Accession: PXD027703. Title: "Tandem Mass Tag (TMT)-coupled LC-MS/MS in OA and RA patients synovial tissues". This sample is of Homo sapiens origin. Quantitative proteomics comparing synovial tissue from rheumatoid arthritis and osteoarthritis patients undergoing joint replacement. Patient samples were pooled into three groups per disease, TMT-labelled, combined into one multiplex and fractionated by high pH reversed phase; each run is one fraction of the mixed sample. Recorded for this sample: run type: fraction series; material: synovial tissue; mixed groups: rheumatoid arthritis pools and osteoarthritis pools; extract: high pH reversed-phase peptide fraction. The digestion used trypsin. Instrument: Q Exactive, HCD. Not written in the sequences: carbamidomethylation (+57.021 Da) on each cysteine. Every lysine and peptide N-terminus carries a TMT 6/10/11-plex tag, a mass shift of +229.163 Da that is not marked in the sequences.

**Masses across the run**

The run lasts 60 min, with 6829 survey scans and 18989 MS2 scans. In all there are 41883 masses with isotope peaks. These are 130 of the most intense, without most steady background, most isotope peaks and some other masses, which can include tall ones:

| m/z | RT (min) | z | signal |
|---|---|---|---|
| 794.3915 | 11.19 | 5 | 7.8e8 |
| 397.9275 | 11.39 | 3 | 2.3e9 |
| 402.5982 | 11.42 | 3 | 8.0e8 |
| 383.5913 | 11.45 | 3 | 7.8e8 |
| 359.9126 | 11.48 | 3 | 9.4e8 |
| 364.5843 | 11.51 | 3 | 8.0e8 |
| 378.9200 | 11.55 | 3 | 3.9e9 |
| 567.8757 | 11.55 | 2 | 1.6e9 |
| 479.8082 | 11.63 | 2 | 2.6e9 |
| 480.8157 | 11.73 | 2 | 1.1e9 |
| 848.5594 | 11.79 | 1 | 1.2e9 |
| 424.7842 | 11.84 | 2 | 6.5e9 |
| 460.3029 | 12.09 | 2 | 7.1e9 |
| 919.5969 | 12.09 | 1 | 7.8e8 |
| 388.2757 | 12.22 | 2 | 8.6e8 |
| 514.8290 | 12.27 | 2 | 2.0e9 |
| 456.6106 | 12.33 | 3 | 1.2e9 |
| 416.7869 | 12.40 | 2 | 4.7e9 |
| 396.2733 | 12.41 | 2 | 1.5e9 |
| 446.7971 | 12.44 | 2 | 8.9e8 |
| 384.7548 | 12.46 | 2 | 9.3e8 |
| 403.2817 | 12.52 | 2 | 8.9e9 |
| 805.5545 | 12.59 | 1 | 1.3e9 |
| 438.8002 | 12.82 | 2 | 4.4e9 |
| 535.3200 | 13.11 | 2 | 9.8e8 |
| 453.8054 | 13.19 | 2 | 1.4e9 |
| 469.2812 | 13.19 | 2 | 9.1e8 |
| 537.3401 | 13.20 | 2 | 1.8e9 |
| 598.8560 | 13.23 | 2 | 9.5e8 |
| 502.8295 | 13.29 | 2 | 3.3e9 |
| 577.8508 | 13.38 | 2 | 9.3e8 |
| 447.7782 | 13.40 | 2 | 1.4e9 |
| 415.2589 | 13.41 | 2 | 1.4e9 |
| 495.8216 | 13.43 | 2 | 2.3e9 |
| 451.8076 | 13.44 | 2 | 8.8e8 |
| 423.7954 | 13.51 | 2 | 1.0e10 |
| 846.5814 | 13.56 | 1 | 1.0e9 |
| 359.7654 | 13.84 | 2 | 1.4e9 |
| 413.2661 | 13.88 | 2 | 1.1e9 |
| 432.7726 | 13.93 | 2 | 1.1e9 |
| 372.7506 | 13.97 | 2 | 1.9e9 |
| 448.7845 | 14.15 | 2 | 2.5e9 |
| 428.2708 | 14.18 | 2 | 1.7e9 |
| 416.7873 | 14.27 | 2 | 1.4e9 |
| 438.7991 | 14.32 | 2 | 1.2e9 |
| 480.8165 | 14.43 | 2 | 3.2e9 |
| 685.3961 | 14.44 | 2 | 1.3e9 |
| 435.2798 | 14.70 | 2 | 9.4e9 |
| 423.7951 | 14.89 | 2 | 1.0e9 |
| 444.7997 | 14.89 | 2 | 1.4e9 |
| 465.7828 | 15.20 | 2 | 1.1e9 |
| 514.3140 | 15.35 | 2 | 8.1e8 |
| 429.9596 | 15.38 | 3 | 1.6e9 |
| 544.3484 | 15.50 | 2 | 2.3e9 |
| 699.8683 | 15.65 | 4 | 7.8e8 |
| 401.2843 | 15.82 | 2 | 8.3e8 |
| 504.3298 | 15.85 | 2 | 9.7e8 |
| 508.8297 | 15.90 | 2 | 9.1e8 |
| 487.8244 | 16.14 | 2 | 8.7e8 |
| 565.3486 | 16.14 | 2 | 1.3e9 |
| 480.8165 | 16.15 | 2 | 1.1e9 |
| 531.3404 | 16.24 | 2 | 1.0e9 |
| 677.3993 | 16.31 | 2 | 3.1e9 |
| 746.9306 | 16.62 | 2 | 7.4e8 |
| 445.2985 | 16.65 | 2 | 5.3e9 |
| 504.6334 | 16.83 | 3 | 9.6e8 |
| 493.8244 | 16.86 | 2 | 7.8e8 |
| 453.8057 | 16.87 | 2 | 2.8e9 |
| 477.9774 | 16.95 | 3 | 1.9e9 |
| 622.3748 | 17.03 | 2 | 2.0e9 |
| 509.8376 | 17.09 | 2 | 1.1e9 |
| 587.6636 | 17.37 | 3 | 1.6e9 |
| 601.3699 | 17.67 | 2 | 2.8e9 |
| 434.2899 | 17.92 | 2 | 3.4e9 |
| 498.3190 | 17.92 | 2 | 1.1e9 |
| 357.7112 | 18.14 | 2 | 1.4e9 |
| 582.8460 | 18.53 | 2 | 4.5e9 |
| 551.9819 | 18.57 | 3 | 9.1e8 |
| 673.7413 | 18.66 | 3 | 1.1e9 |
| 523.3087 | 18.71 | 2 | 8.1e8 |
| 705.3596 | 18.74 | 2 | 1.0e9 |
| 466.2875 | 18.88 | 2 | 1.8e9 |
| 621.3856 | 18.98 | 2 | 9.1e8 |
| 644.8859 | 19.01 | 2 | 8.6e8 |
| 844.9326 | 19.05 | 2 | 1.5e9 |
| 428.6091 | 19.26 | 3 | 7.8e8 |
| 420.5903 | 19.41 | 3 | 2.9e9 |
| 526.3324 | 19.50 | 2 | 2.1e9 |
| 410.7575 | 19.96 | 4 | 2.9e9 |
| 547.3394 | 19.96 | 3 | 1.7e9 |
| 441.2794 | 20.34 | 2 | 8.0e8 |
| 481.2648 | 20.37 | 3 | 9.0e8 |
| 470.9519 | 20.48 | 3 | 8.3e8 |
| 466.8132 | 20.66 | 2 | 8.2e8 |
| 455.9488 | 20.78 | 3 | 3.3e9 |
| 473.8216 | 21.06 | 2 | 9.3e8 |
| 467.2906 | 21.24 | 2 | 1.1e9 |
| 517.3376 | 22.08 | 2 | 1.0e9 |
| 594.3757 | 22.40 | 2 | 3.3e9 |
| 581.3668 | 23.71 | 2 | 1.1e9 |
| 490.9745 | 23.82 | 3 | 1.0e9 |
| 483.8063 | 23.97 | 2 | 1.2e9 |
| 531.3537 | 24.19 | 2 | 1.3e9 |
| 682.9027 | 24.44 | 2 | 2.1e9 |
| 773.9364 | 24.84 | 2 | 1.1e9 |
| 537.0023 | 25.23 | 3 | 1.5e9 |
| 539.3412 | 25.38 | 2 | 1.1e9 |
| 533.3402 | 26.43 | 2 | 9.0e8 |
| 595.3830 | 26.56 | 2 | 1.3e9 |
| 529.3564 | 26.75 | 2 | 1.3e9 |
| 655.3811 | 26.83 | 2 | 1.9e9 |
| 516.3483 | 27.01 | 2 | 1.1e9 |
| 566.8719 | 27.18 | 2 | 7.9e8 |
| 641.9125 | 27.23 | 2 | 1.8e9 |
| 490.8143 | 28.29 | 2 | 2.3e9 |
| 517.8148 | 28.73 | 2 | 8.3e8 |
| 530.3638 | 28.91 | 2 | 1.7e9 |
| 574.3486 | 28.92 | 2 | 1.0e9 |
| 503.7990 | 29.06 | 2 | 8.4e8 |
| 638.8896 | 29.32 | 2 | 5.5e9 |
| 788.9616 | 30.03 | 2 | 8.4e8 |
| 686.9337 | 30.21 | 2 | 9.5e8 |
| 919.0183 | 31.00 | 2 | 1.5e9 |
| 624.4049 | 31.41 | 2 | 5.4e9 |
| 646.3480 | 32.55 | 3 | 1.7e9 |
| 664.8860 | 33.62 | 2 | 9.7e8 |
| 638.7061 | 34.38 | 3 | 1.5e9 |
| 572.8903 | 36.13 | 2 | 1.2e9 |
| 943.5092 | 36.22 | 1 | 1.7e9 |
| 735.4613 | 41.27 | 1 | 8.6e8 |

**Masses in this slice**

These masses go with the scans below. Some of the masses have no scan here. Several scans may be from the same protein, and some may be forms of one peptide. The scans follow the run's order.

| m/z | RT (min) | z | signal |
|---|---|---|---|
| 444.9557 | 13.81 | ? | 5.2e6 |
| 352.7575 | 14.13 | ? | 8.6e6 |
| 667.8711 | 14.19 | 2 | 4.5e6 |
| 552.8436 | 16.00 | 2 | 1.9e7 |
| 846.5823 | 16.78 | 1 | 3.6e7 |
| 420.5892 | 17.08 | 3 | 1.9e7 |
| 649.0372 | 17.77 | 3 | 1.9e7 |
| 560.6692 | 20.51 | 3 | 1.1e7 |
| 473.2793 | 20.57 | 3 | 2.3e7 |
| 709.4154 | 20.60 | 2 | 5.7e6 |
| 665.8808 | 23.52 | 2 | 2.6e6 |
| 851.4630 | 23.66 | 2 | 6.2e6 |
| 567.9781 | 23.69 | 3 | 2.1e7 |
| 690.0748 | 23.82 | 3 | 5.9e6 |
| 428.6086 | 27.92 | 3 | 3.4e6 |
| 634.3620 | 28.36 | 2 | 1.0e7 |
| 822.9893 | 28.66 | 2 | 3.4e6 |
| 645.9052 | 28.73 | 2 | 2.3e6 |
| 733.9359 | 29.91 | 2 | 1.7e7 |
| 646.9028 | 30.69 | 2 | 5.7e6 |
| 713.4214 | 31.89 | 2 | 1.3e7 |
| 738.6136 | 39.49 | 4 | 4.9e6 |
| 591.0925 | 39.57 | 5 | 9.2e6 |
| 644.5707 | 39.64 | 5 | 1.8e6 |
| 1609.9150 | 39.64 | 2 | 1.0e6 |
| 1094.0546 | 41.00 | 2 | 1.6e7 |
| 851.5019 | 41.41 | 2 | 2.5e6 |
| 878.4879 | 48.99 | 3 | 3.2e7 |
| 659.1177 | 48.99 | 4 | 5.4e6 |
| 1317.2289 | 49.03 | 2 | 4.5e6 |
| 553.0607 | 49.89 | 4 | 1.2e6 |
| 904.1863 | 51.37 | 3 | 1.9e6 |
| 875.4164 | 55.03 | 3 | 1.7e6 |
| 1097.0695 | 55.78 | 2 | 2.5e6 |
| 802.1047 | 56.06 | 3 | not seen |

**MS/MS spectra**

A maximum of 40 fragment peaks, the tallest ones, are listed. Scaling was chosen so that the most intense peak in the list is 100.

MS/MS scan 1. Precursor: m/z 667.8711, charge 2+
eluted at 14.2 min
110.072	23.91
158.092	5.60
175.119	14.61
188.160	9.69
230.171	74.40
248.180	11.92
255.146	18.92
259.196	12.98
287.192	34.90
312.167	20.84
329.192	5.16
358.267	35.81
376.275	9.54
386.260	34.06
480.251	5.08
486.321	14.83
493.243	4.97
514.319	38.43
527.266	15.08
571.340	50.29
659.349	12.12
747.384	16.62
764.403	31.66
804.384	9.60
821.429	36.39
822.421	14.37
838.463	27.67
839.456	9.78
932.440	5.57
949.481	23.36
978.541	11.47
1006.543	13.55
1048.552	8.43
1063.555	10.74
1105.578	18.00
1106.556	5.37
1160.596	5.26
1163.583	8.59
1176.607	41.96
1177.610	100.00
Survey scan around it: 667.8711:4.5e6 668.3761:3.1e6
Shortlist: no confident match

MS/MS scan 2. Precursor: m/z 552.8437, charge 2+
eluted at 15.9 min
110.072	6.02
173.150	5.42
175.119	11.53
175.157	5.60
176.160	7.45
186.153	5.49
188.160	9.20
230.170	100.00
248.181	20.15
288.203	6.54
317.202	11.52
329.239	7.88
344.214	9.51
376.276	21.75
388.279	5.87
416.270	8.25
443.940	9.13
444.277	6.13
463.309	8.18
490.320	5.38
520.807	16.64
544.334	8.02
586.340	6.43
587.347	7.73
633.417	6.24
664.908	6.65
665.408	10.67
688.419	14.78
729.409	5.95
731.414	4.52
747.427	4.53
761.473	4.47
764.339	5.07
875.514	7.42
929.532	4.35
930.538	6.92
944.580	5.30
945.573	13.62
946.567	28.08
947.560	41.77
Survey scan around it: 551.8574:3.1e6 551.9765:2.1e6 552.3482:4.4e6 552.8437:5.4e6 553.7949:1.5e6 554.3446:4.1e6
Shortlist: {"NGAGLSK": "90%"}
Protein: Ribitol-5-phosphate transferase FKTN (FKTN, O75072)
Peak labels:
376.28	y1+
463.31	y2+
633.42	y4+
761.47	y6+
344.21	b1+
729.41	b6+
444.28	a3+
544.33	precursor-NH3++
230.17	intact tag

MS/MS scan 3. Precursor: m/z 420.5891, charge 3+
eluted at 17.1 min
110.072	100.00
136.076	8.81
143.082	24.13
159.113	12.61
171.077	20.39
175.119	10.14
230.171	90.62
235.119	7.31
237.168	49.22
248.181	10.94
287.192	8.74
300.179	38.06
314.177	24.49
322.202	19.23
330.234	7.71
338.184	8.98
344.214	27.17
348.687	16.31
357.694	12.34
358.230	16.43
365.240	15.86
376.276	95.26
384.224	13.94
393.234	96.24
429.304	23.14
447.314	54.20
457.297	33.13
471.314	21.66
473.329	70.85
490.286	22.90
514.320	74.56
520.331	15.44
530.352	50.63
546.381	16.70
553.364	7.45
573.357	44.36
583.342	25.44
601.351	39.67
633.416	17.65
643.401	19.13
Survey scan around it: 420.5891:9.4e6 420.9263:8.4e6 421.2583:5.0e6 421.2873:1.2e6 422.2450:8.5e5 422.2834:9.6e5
Shortlist: {"YPHSVAK": "99%"}
Protein: Beta-glucuronidase (GUSB, P08236)
Peak labels:
376.28	y1+
447.31	y2+
546.38	y3+
633.42	y4+
393.23	b1+
490.29	b2+
314.18	b3++
357.69	b4++
429.30	y2-H2O+
348.69	b4-H2O++
365.24	a1+
110.07	imm. H
136.08	imm. Y
230.17	intact tag

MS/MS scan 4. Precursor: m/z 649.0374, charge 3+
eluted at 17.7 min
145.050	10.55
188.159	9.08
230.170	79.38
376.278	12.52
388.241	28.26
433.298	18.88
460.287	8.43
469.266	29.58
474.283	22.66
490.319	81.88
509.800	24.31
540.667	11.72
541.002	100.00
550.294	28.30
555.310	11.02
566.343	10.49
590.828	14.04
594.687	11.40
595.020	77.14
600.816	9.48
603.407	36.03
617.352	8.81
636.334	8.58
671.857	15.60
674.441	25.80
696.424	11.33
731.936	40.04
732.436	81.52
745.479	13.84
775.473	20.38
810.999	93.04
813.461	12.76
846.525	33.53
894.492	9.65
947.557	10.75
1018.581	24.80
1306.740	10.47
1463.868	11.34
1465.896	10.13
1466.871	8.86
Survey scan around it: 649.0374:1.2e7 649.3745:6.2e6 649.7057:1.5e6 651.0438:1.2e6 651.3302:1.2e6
Shortlist: {"GEGGNGLLAAMQGAIK": "60%"}
Protein: Ryanodine receptor 3 (RYR3, Q15413), if the peptide is right
Peak labels:
376.28	y1+
745.48	y5+
947.56	y7+
474.28	y7++
509.80	y8++
566.34	y9++
388.24	a2+
230.17	intact tag

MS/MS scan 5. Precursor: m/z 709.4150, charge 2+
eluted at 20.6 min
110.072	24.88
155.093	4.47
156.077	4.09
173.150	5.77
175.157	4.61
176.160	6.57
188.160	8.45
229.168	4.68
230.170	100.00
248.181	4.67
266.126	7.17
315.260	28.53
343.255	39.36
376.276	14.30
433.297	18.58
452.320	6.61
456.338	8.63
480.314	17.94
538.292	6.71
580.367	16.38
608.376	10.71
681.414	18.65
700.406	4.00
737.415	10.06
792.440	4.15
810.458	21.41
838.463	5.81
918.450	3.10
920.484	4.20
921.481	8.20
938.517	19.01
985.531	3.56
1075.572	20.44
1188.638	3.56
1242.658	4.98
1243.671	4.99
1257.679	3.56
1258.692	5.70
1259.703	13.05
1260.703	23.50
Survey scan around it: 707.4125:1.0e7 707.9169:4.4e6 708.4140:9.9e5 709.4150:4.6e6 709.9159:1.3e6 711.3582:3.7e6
Shortlist: {"IHQETFGK": "99%"}
Protein: Splicing factor 3B subunit 3 (SF3B3, Q15393)
Peak labels:
376.28	y1+
433.30	y2+
580.37	y3+
681.41	y4+
810.46	y5+
938.52	y6+
1075.57	y7+
538.29	y7++
343.26	b1+
480.31	b2+
608.38	b3+
737.42	b4+
838.46	b5+
985.53	b6+
792.44	y5-H2O+
921.48	y6-NH3+
315.26	a1+
452.32	a2+
700.41	precursor-H2O++
266.13	int. HQ
110.07	imm. H
230.17	intact tag

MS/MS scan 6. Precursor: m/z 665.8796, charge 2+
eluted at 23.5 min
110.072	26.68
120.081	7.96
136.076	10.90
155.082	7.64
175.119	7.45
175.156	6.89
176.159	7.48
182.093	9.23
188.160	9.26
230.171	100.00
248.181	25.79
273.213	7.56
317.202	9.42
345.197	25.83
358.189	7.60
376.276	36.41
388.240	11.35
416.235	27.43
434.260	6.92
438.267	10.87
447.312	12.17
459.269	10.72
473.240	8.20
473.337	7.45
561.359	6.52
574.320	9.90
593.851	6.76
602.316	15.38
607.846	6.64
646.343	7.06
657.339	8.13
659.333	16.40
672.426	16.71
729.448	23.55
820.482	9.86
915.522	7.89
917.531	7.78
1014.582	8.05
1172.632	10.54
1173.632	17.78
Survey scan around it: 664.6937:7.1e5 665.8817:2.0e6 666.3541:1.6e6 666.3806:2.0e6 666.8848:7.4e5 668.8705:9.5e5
Shortlist: {"DAWGPGAAK": "99%"}
Protein: Transferrin receptor protein 1 (TFRC, P02786) (or a close relative)
Peak labels:
376.28	y1+
447.31	y2+
672.43	y5+
729.45	y6+
915.52	y7+
345.20	b1+
416.24	b2+
602.32	b3+
659.33	b4+
317.20	a1+
388.24	a2+
574.32	a3+
230.17	intact tag

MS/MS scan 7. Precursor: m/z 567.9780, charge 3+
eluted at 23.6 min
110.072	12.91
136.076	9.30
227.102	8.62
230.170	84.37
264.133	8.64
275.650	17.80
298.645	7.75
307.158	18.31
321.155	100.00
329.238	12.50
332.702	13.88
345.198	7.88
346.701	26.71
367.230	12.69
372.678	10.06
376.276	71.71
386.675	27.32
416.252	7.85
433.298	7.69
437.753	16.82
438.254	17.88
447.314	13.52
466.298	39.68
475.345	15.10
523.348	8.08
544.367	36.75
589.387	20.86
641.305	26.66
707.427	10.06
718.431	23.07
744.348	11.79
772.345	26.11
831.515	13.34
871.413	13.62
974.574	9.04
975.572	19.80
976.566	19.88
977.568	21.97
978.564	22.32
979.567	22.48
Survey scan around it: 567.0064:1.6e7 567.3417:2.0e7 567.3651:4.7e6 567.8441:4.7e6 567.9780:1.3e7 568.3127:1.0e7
Shortlist: {"HCNMVLENVK": "99%"}
Protein: Small nuclear ribonucleoprotein Sm D2 (SNRPD2, P62316)
Peak labels:
376.28	y1+
475.35	y2+
589.39	y3+
718.43	y4+
831.52	y5+
367.23	b1+
264.13	b2++
641.31	b3+
321.16	b3++
772.35	b4+
386.68	b4++
871.41	b5+
744.35	a4+
110.07	imm. H
230.17	intact tag

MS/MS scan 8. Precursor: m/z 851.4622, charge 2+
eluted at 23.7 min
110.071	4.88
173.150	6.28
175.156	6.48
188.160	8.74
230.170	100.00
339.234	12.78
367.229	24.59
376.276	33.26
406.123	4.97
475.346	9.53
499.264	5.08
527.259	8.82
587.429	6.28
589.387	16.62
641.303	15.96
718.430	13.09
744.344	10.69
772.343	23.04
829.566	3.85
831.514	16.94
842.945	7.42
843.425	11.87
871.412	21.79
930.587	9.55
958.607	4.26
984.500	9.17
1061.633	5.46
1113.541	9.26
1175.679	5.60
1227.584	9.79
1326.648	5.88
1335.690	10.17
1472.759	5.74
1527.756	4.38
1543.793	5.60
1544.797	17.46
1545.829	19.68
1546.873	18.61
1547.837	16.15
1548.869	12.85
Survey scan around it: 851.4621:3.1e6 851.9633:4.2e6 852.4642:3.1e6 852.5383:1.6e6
Same neutral mass as scan 7, in a different charge state and at about the same time. Recurring here: that scan's b3+, b4+, b5+, y1+, y2+, y3+, y4+ and y5+.
Shortlist: {"HCNMVLENVK": "99%"}
Protein: Small nuclear ribonucleoprotein Sm D2 (SNRPD2, P62316)
Peak labels:
376.28	y1+
475.35	y2+
589.39	y3+
718.43	y4+
831.51	y5+
930.59	y6+
1061.63	y7+
1335.69	y9+
367.23	b1+
527.26	b2+
641.30	b3+
772.34	b4+
871.41	b5+
984.50	b6+
1113.54	b7+
1227.58	b8+
1326.65	b9+
339.23	a1+
499.26	a2+
744.34	a4+
842.95	precursor-NH3++
406.12	int. CNM
110.07	imm. H
230.17	intact tag

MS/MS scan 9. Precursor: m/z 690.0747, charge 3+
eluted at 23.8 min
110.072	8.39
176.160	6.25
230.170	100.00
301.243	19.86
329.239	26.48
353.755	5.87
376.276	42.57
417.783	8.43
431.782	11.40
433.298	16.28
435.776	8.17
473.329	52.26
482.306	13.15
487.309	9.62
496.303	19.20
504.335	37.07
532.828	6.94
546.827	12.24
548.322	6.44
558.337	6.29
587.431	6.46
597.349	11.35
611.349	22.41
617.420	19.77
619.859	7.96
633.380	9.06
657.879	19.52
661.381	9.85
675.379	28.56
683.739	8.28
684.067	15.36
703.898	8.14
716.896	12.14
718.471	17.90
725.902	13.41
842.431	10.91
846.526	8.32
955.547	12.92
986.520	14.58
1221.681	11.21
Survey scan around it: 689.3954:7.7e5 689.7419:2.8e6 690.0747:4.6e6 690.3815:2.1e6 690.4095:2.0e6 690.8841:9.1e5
Shortlist: {"KFQETEQTIQK isolated at M+1": "99%"}
Protein: EMILIN-2 (EMILIN2, Q9BXX0)
Peak labels:
376.28	y1+
504.34	y2+
617.42	y3+
718.47	y4+
846.53	y5+
587.43	b1+
431.78	b3++
496.30	b4++
546.83	b5++
1221.68	b6+
611.35	b6++
675.38	b7++
725.90	b8++
487.31	y2-NH3+
716.90	b8-H2O++
683.74	precursor-H2O+++
684.07	precursor-NH3+++
230.17	intact tag

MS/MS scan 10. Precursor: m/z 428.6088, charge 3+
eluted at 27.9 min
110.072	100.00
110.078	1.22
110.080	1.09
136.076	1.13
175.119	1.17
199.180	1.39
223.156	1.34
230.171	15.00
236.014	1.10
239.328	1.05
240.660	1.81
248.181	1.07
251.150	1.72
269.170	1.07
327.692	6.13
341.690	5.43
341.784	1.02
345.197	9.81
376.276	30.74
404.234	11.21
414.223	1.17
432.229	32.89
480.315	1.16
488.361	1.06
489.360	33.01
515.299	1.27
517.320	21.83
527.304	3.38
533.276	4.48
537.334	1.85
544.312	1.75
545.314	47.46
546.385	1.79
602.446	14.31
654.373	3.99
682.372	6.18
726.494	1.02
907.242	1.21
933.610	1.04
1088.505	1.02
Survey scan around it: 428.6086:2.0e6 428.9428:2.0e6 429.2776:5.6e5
Shortlist: {"DSLHLLK": "99%"}
Protein: EMILIN-2 (EMILIN2, Q9BXX0)
Peak labels:
376.28	y1+
489.36	y2+
602.45	y3+
345.20	b1+
432.23	b2+
545.31	b3+
682.37	b4+
341.69	b4++
414.22	b2-H2O+
527.30	b3-H2O+
404.23	a2+
517.32	a3+
654.37	a4+
223.16	int. LH-CO
251.15	int. LH
110.07	imm. H
230.17	intact tag

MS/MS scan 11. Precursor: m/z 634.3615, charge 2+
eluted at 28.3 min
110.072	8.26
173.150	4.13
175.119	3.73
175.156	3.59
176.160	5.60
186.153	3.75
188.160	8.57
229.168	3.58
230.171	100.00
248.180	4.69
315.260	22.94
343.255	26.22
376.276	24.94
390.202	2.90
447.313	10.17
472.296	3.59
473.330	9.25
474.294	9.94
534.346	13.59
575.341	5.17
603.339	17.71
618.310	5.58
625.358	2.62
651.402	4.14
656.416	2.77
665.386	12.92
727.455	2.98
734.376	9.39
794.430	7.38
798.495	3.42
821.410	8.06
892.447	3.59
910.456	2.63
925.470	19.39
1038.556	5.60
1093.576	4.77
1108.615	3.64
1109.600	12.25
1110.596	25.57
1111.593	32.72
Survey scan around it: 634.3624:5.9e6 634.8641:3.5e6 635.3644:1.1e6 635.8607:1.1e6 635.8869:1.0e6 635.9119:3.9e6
Shortlist: {"IMEMSAK": "99%"}
Protein: 4-trimethylaminobutyraldehyde dehydrogenase (ALDH9A1, P49189)
Peak labels:
376.28	y1+
447.31	y2+
534.35	y3+
665.39	y4+
794.43	y5+
925.47	y6+
343.26	b1+
474.29	b2+
603.34	b3+
734.38	b4+
821.41	b5+
892.45	b6+
315.26	a1+
575.34	a3+
625.36	precursor-H2O++
230.17	intact tag

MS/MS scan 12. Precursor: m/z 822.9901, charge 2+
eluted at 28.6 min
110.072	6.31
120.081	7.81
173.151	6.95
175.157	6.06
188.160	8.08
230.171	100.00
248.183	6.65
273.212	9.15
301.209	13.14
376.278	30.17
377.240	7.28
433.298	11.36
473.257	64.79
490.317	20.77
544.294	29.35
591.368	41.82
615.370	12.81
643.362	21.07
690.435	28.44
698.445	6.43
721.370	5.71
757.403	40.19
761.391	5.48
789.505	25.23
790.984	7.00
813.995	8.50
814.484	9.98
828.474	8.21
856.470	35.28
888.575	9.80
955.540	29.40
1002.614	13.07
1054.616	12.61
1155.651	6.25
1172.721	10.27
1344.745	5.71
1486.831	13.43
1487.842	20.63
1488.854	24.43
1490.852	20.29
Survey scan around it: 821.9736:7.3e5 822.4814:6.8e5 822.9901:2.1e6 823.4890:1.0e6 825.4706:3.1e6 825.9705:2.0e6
Shortlist: {"AGDAVNVVVTGGK": "99%"}
Protein: EMILIN-2 (EMILIN2, Q9BXX0)
Peak labels:
376.28	y1+
433.30	y2+
490.32	y3+
591.37	y4+
690.44	y5+
789.51	y6+
888.58	y7+
1002.61	y8+
1172.72	y10+
301.21	b1+
473.26	b3+
544.29	b4+
643.36	b5+
757.40	b6+
856.47	b7+
955.54	b8+
1054.62	b9+
1155.65	b10+
273.21	a1+
615.37	a5+
828.47	a7+
814.00	precursor-H2O++
814.48	precursor-NH3++
230.17	intact tag

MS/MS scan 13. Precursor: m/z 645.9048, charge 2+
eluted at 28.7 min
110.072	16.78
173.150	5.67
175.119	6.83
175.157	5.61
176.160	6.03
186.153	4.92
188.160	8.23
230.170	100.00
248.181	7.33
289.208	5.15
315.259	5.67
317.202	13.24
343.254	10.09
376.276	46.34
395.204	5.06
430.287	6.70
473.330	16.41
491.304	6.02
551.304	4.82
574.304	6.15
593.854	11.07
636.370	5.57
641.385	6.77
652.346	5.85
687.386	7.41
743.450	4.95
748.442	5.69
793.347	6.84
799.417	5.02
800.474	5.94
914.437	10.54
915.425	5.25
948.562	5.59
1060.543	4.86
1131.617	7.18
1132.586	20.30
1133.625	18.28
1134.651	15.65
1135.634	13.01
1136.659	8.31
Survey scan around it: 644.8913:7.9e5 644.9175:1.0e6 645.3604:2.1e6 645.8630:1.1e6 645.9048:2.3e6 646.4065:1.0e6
Shortlist: {"LSLAEATK": "99%"}
Protein: Interferon-induced GTP-binding protein Mx2 (MX2, P20592)
Peak labels:
376.28	y1+
748.44	y5+
948.56	y7+
343.25	b1+
430.29	b2+
743.45	b5+
315.26	a1+
230.17	intact tag

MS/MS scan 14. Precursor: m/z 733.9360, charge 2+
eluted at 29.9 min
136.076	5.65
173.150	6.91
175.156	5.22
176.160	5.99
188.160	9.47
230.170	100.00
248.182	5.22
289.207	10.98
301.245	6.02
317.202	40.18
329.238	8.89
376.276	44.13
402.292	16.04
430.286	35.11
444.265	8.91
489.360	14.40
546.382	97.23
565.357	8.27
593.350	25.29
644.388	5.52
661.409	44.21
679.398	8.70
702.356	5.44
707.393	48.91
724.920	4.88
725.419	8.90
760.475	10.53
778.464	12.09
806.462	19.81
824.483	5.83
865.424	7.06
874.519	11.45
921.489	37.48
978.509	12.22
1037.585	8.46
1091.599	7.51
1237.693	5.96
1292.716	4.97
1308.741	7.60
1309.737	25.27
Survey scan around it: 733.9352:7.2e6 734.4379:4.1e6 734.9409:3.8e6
Shortlist: {"SLYNVN(deam)GLK": "99%"}
Protein: Aspartyl/asparaginyl beta-hydroxylase (ASPH, Q12797)
Peak labels:
376.28	y1+
489.36	y2+
546.38	y3+
661.41	y4+
760.48	y5+
874.52	y6+
1037.59	y7+
317.20	b1+
430.29	b2+
593.35	b3+
707.39	b4+
806.46	b5+
921.49	b6+
978.51	b7+
1091.60	b8+
644.39	y4-NH3+
289.21	a1+
402.29	a2+
565.36	a3+
679.40	a4+
778.46	a5+
725.42	precursor-NH3++
136.08	imm. Y
230.17	intact tag

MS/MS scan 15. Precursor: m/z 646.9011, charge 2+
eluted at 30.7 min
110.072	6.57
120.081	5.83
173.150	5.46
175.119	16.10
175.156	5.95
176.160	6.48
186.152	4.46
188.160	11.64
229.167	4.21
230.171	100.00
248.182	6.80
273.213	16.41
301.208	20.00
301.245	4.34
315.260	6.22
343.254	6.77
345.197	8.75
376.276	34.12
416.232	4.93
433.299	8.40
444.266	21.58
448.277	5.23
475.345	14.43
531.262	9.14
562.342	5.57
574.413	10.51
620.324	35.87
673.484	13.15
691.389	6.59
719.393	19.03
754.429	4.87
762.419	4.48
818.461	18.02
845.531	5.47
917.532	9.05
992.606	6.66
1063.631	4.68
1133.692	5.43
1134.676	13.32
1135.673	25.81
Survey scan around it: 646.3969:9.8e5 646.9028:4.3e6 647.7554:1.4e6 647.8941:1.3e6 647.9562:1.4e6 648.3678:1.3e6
Shortlist: {"AFGDVVVK": "99%"}
Protein: Receptor-type tyrosine-protein phosphatase C (PTPRC, P08575)
Peak labels:
376.28	y1+
475.35	y2+
574.41	y3+
673.48	y4+
845.53	y6+
992.61	y7+
301.21	b1+
448.28	b2+
620.32	b4+
719.39	b5+
818.46	b6+
917.53	b7+
273.21	a1+
120.08	imm. F
230.17	intact tag

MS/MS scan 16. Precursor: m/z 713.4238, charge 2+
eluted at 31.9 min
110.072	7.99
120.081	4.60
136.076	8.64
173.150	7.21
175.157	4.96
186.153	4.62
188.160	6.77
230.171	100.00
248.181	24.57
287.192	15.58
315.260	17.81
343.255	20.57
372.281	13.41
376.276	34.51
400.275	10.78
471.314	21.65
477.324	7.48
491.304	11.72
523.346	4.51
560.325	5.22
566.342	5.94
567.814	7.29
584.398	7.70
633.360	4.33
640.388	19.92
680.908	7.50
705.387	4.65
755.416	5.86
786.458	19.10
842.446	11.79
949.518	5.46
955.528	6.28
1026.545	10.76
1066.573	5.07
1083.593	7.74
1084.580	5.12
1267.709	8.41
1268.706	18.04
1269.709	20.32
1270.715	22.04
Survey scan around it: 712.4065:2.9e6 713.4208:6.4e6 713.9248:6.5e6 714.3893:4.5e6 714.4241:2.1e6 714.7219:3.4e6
Shortlist: {"IQLSDYTK": "99%"}
Protein: Dipeptidyl peptidase 4 (DPP4, P27487)
Peak labels:
376.28	y1+
477.32	y2+
640.39	y3+
755.42	y4+
842.45	y5+
955.53	y6+
1083.59	y7+
343.26	b1+
471.31	b2+
584.40	b3+
786.46	b5+
949.52	b6+
1066.57	y7-NH3+
315.26	a1+
136.08	imm. Y
230.17	intact tag

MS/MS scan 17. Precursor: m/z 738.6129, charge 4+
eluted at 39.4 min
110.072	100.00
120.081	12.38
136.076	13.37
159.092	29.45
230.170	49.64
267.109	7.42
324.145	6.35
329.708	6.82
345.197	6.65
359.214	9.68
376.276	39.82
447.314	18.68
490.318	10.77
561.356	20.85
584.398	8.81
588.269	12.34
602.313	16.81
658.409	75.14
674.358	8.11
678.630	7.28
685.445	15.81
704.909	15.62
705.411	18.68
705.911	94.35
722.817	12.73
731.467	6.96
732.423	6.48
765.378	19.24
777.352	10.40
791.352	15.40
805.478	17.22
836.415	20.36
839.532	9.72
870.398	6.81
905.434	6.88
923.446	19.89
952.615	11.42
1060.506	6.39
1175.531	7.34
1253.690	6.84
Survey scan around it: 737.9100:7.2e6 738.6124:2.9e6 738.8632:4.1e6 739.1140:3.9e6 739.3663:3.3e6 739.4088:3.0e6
Shortlist: {"EWGYASHN(deam)GPDHWHELFPNAK": "98%"}
Protein: Carbonic anhydrase 3 (CA3, P07451)
Peak labels:
376.28	y1+
447.31	y2+
561.36	y3+
658.41	y4+
329.71	y4++
805.48	y5+
359.21	b1+
602.31	b3+
765.38	b4+
836.42	b5+
923.45	b6+
1060.51	b7+
1175.53	b8+
588.27	b8++
722.82	b11++
791.35	b12++
678.63	b15+++
905.43	b6-H2O+
267.11	int. HE
324.15	int. HW
110.07	imm. H
120.08	imm. F
136.08	imm. Y
159.09	imm. W
230.17	intact tag

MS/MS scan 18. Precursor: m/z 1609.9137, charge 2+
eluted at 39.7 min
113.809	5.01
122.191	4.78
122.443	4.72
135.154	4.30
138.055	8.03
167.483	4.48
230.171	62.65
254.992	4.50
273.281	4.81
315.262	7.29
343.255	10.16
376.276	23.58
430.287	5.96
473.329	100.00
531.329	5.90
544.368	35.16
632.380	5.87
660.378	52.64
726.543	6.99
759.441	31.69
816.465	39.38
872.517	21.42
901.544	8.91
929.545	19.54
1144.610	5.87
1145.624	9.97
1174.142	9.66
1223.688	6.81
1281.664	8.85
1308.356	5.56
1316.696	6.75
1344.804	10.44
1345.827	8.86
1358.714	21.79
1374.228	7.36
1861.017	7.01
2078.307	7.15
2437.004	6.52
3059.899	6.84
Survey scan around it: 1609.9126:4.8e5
Shortlist: {"ISTEVGITNVDLSTVDKDQSIAPK isolated at M+1": "90%", "ISTEVGITN(deam)VDLSTVDKDQSIAPK": "5%"}
Protein: Dolichyl-diphosphooligosaccharide--protein glycosyltransferase subunit 2 (RPN2, P04844)
Peak labels, assuming the first:
376.28	y1+
473.33	y2+
544.37	y3+
1344.80	y8+
343.26	b1+
430.29	b2+
531.33	b3+
660.38	b4+
759.44	b5+
816.47	b6+
929.55	b7+
1358.71	b11+
315.26	a1+
632.38	a4+
230.17	intact tag

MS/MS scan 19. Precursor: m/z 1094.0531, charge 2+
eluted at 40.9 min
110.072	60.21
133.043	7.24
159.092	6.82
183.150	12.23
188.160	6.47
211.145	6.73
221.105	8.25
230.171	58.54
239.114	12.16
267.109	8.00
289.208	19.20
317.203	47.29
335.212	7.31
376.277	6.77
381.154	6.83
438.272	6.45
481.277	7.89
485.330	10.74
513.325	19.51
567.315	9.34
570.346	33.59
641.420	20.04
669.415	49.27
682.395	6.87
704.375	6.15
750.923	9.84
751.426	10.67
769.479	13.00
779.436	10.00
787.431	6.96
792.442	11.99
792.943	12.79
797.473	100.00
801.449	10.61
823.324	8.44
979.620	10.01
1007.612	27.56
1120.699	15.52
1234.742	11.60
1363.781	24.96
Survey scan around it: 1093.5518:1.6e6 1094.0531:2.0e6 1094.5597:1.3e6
Shortlist: unknown

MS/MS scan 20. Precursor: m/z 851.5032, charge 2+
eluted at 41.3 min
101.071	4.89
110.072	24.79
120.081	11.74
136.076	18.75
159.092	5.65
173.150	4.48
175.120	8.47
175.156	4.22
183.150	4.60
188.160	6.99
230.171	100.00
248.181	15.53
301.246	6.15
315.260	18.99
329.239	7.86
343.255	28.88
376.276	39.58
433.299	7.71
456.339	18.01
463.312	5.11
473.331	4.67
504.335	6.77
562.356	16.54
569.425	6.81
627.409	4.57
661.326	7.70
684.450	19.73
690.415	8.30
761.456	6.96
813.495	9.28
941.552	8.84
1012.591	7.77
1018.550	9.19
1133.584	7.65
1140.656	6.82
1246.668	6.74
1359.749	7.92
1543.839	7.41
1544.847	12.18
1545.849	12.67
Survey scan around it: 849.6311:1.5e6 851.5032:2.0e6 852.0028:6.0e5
Shortlist: {"ILLDEQAQWK": "99%"}
Protein: Intercellular adhesion molecule 2 (ICAM2, P13598)
Peak labels:
376.28	y1+
562.36	y2+
690.42	y3+
761.46	y4+
1018.55	y6+
1133.58	y7+
1246.67	y8+
1359.75	y9+
343.26	b1+
456.34	b2+
569.43	b3+
684.45	b4+
813.50	b5+
941.55	b6+
1012.59	b7+
1140.66	b8+
315.26	a1+
101.07	imm. Q
159.09	imm. W
230.17	intact tag

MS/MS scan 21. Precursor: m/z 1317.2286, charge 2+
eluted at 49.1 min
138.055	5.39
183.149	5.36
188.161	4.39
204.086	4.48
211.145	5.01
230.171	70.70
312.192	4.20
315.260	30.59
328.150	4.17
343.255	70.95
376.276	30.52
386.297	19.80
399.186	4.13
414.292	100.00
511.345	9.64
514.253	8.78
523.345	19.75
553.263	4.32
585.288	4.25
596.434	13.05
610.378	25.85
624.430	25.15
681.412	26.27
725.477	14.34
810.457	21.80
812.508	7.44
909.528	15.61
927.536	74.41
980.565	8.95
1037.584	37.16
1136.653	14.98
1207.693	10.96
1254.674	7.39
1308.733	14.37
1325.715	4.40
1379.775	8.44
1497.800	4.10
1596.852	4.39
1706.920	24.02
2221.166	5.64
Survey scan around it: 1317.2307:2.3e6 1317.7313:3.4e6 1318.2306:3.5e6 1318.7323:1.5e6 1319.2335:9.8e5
Shortlist: {"LAPITSDPTEATAVGAVEASFK": "99%"}
Protein: Pyruvate kinase PKM (PKM, P14618)
Peak labels:
376.28	y1+
523.35	y2+
610.38	y3+
681.41	y4+
810.46	y5+
909.53	y6+
980.57	y7+
1037.58	y8+
1136.65	y9+
1207.69	y10+
1308.73	y11+
1379.78	y12+
1706.92	y15+
343.26	b1+
414.29	b2+
511.35	b3+
624.43	b4+
725.48	b5+
812.51	b6+
927.54	b7+
1254.67	b10+
1325.72	b11+
1497.80	b13+
315.26	a1+
386.30	a2+
596.43	a4+
183.15	int. PI-CO
211.15	int. PI
312.19	int. PIT
328.15	int. PTE
399.19	int. PTEA
514.25	int. PITSD
230.17	intact tag

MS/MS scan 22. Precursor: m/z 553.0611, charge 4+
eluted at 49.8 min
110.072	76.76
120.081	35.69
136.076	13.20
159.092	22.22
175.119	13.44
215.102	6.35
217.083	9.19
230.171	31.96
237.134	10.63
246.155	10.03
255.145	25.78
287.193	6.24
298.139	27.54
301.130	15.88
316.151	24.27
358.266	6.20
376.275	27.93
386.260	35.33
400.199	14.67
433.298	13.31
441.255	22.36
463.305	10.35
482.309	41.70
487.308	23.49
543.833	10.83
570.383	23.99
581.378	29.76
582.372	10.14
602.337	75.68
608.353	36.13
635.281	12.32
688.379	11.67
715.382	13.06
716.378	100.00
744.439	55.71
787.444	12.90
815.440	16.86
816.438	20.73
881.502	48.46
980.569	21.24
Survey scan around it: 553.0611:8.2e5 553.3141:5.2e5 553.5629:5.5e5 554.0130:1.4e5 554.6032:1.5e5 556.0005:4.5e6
Shortlist: {"GVTDNVVDTVVHYVPLPR": "99%"}
Protein: Perilipin-1 (PLIN1, O60240)
Peak labels:
175.12	y1+
482.31	y4+
581.38	y5+
744.44	y6+
881.50	y7+
441.26	y7++
980.57	y8+
287.19	b1+
386.26	b2+
487.31	b3+
602.34	b4+
716.38	b5+
815.44	b6+
255.15	y2-NH3+
358.27	a2+
688.38	a5+
215.10	int. VD
217.08	int. TD
237.13	int. VH
298.14	int. VTD-H2O
301.13	int. HY
316.15	int. VTD
400.20	int. VHY
110.07	imm. H
136.08	imm. Y
230.17	intact tag

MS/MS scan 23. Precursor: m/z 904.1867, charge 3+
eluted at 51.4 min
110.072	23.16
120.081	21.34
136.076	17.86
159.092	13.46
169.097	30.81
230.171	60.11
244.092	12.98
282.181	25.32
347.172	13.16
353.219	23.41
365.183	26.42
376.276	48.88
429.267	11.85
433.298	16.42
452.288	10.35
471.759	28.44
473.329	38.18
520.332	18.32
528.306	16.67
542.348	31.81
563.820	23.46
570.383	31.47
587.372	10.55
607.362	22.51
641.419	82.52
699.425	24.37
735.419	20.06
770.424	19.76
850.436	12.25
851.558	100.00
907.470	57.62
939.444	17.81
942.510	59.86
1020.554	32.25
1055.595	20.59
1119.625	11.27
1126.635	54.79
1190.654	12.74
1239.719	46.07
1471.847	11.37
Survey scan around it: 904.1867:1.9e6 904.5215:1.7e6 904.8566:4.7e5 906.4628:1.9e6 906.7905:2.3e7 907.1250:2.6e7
Shortlist: {"ALGVEQDLALPAIAVIGDQSSGK": "99%"}
Protein: Interferon-induced GTP-binding protein Mx2 (MX2, P20592) (or a close relative)
Peak labels:
376.28	y1+
433.30	y2+
520.33	y3+
607.36	y4+
735.42	y5+
907.47	y7+
1020.55	y8+
1119.63	y9+
1190.65	y10+
1471.85	y13+
570.38	b4+
699.43	b5+
942.51	b7+
1055.60	b8+
1126.64	b9+
1239.72	b10+
169.10	int. PA
244.09	int. QD
282.18	int. ALP
353.22	int. ALPA
452.29	int. PAIAV
230.17	intact tag

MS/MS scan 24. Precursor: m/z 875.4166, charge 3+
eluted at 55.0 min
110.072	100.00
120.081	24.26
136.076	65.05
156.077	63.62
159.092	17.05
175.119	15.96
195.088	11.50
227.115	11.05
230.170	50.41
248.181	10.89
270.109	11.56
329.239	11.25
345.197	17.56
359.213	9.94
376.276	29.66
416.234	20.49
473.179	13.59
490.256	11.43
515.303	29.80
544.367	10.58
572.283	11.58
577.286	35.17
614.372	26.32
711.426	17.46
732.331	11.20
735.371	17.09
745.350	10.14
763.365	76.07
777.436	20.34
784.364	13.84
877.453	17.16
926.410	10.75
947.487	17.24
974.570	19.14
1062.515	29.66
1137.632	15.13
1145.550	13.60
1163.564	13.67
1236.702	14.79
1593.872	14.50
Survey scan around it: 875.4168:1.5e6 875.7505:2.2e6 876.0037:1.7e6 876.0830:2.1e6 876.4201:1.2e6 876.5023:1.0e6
Shortlist: {"EMSWIADTYASTIGHYDINAH": "99%"}
Protein: Glutamate dehydrogenase 2, mitochondrial (GLUD2, P49448) (or a close relative)
Peak labels:
156.08	y1+
227.12	y2+
732.33	y6+
926.41	y8+
359.21	b1+
490.26	b2+
577.29	b3+
763.37	b4+
947.49	b6+
1062.52	b7+
1163.56	b8+
745.35	b4-H2O+
1145.55	b8-H2O+
735.37	a4+
195.09	int. GH
473.18	int. GHYD
110.07	imm. H
136.08	imm. Y
159.09	imm. W
230.17	intact tag

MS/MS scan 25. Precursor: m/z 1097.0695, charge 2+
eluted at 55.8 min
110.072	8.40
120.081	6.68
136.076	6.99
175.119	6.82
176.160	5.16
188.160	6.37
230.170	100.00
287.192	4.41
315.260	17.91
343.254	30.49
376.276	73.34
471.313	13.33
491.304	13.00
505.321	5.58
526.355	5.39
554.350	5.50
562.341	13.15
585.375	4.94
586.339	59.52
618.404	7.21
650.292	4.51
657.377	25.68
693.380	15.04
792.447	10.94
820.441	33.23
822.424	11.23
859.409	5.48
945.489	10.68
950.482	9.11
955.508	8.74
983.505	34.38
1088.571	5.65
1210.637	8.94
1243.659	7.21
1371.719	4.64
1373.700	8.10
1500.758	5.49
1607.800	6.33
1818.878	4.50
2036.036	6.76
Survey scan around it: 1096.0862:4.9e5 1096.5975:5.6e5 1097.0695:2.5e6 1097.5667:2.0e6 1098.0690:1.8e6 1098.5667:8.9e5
Shortlist: {"LQDAYYIFQEMADK": "99%"}
Protein: Coatomer subunit epsilon (COPE, O14579)
Peak labels:
376.28	y1+
491.30	y2+
562.34	y3+
693.38	y4+
822.42	y5+
950.48	y6+
1210.64	y8+
1373.70	y9+
1607.80	y11+
343.25	b1+
471.31	b2+
586.34	b3+
657.38	b4+
820.44	b5+
983.51	b6+
1243.66	b8+
1371.72	b9+
1500.76	b10+
315.26	a1+
792.45	a5+
955.51	a6+
120.08	imm. F
136.08	imm. Y
230.17	intact tag

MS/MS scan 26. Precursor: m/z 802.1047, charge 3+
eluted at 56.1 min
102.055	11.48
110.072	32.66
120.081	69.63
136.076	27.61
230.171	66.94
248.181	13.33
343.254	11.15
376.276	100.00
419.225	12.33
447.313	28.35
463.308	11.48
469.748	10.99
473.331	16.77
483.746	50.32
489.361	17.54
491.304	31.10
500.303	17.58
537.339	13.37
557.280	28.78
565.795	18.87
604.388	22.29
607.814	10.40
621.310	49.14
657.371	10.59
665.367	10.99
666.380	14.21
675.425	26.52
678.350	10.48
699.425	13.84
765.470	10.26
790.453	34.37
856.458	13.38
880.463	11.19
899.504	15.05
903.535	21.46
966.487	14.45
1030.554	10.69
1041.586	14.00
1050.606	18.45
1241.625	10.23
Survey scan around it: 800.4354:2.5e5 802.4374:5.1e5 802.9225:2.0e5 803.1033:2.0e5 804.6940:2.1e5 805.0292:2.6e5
Shortlist: {"IGHENGEFQIFLDALDK": "99%"}
Protein: Carbonic anhydrase 3 (CA3, P07451)
Peak labels:
376.28	y1+
491.30	y2+
604.39	y3+
675.43	y4+
790.45	y5+
903.54	y6+
1050.61	y7+
343.25	b1+
537.34	b3+
666.38	b4+
419.23	b6++
966.49	b7+
483.75	b7++
557.28	b8++
1241.63	b9+
621.31	b9++
102.06	imm. E
110.07	imm. H
120.08	imm. F
230.17	intact tag

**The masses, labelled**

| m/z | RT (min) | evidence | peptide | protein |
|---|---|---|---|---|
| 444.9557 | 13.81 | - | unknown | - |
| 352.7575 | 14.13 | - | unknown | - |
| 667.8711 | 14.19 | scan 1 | unknown | - |
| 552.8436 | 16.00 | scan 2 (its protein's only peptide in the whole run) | NGAGLSK | FKTN (rests on one peptide) |
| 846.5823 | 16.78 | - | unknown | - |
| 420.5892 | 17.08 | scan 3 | YPHSVAK | GUSB |
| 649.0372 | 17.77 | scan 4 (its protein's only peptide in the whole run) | GEGGNGLLAAMQGAIK (uncertain) | RYR3, if the peptide is right (rests on one peptide) |
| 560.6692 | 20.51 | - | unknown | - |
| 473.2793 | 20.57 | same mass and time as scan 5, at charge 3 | IHQETFGK | SF3B3 |
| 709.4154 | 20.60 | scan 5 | IHQETFGK | SF3B3 |
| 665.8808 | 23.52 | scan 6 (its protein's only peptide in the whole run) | DAWGPGAAK | TFRC (or a close relative) (rests on one peptide) |
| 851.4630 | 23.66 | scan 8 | HCNMVLENVK | SNRPD2 |
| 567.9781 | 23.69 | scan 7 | HCNMVLENVK | SNRPD2 |
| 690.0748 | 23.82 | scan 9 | KFQETEQTIQK isolated at M+1 | EMILIN2 |
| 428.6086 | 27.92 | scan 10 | DSLHLLK | EMILIN2 |
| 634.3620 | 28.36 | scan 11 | IMEMSAK | ALDH9A1 |
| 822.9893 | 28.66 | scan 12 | AGDAVNVVVTGGK | EMILIN2 |
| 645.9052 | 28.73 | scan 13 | LSLAEATK | MX2 |
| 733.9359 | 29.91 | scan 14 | SLYNVN(deam)GLK | ASPH |
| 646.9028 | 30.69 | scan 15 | AFGDVVVK | PTPRC |
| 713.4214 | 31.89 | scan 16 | IQLSDYTK | DPP4 |
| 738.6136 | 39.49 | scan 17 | EWGYASHN(deam)GPDHWHELFPNAK | CA3 |
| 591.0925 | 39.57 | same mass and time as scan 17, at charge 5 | EWGYASHN(deam)GPDHWHELFPNAK | CA3 |
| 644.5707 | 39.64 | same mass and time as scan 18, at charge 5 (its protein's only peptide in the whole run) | ISTEVGITNVDLSTVDKDQSIAPK isolated at M+1 | RPN2 (rests on one peptide) |
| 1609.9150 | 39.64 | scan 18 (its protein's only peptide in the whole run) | ISTEVGITNVDLSTVDKDQSIAPK isolated at M+1 | RPN2 (rests on one peptide) |
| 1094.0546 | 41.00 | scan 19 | unknown | - |
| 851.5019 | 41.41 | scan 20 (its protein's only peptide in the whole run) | ILLDEQAQWK | ICAM2 (rests on one peptide) |
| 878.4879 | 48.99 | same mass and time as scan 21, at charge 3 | LAPITSDPTEATAVGAVEASFK | PKM |
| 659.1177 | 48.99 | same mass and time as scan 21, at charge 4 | LAPITSDPTEATAVGAVEASFK | PKM |
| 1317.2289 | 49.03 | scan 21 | LAPITSDPTEATAVGAVEASFK | PKM |
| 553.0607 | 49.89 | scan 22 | GVTDNVVDTVVHYVPLPR | PLIN1 |
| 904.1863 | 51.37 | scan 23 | ALGVEQDLALPAIAVIGDQSSGK | MX2 (or a close relative) |
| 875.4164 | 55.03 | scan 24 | EMSWIADTYASTIGHYDINAH | GLUD2 (or a close relative) |
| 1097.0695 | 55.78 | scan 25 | LQDAYYIFQEMADK | COPE |
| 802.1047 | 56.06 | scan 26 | IGHENGEFQIFLDALDK | CA3 |

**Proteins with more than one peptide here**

- Scans 9, 10 and 12: 3 peptides of EMILIN-2 (EMILIN2, Q9BXX0). These scans cover residues 578-584, 593-603 and 1016-1028 of its 1053 residues.
- Scans 13 and 23: 2 peptides of Interferon-induced GTP-binding protein Mx2 (MX2, P20592). These scans cover residues 109-131 and 337-344 of its 715 residues. 1 of the peptides could also come from a close relative.
- Scans 17 and 26: 2 peptides of Carbonic anhydrase 3 (CA3, P07451). These scans cover residues 4-24 and 149-165 of its 260 residues.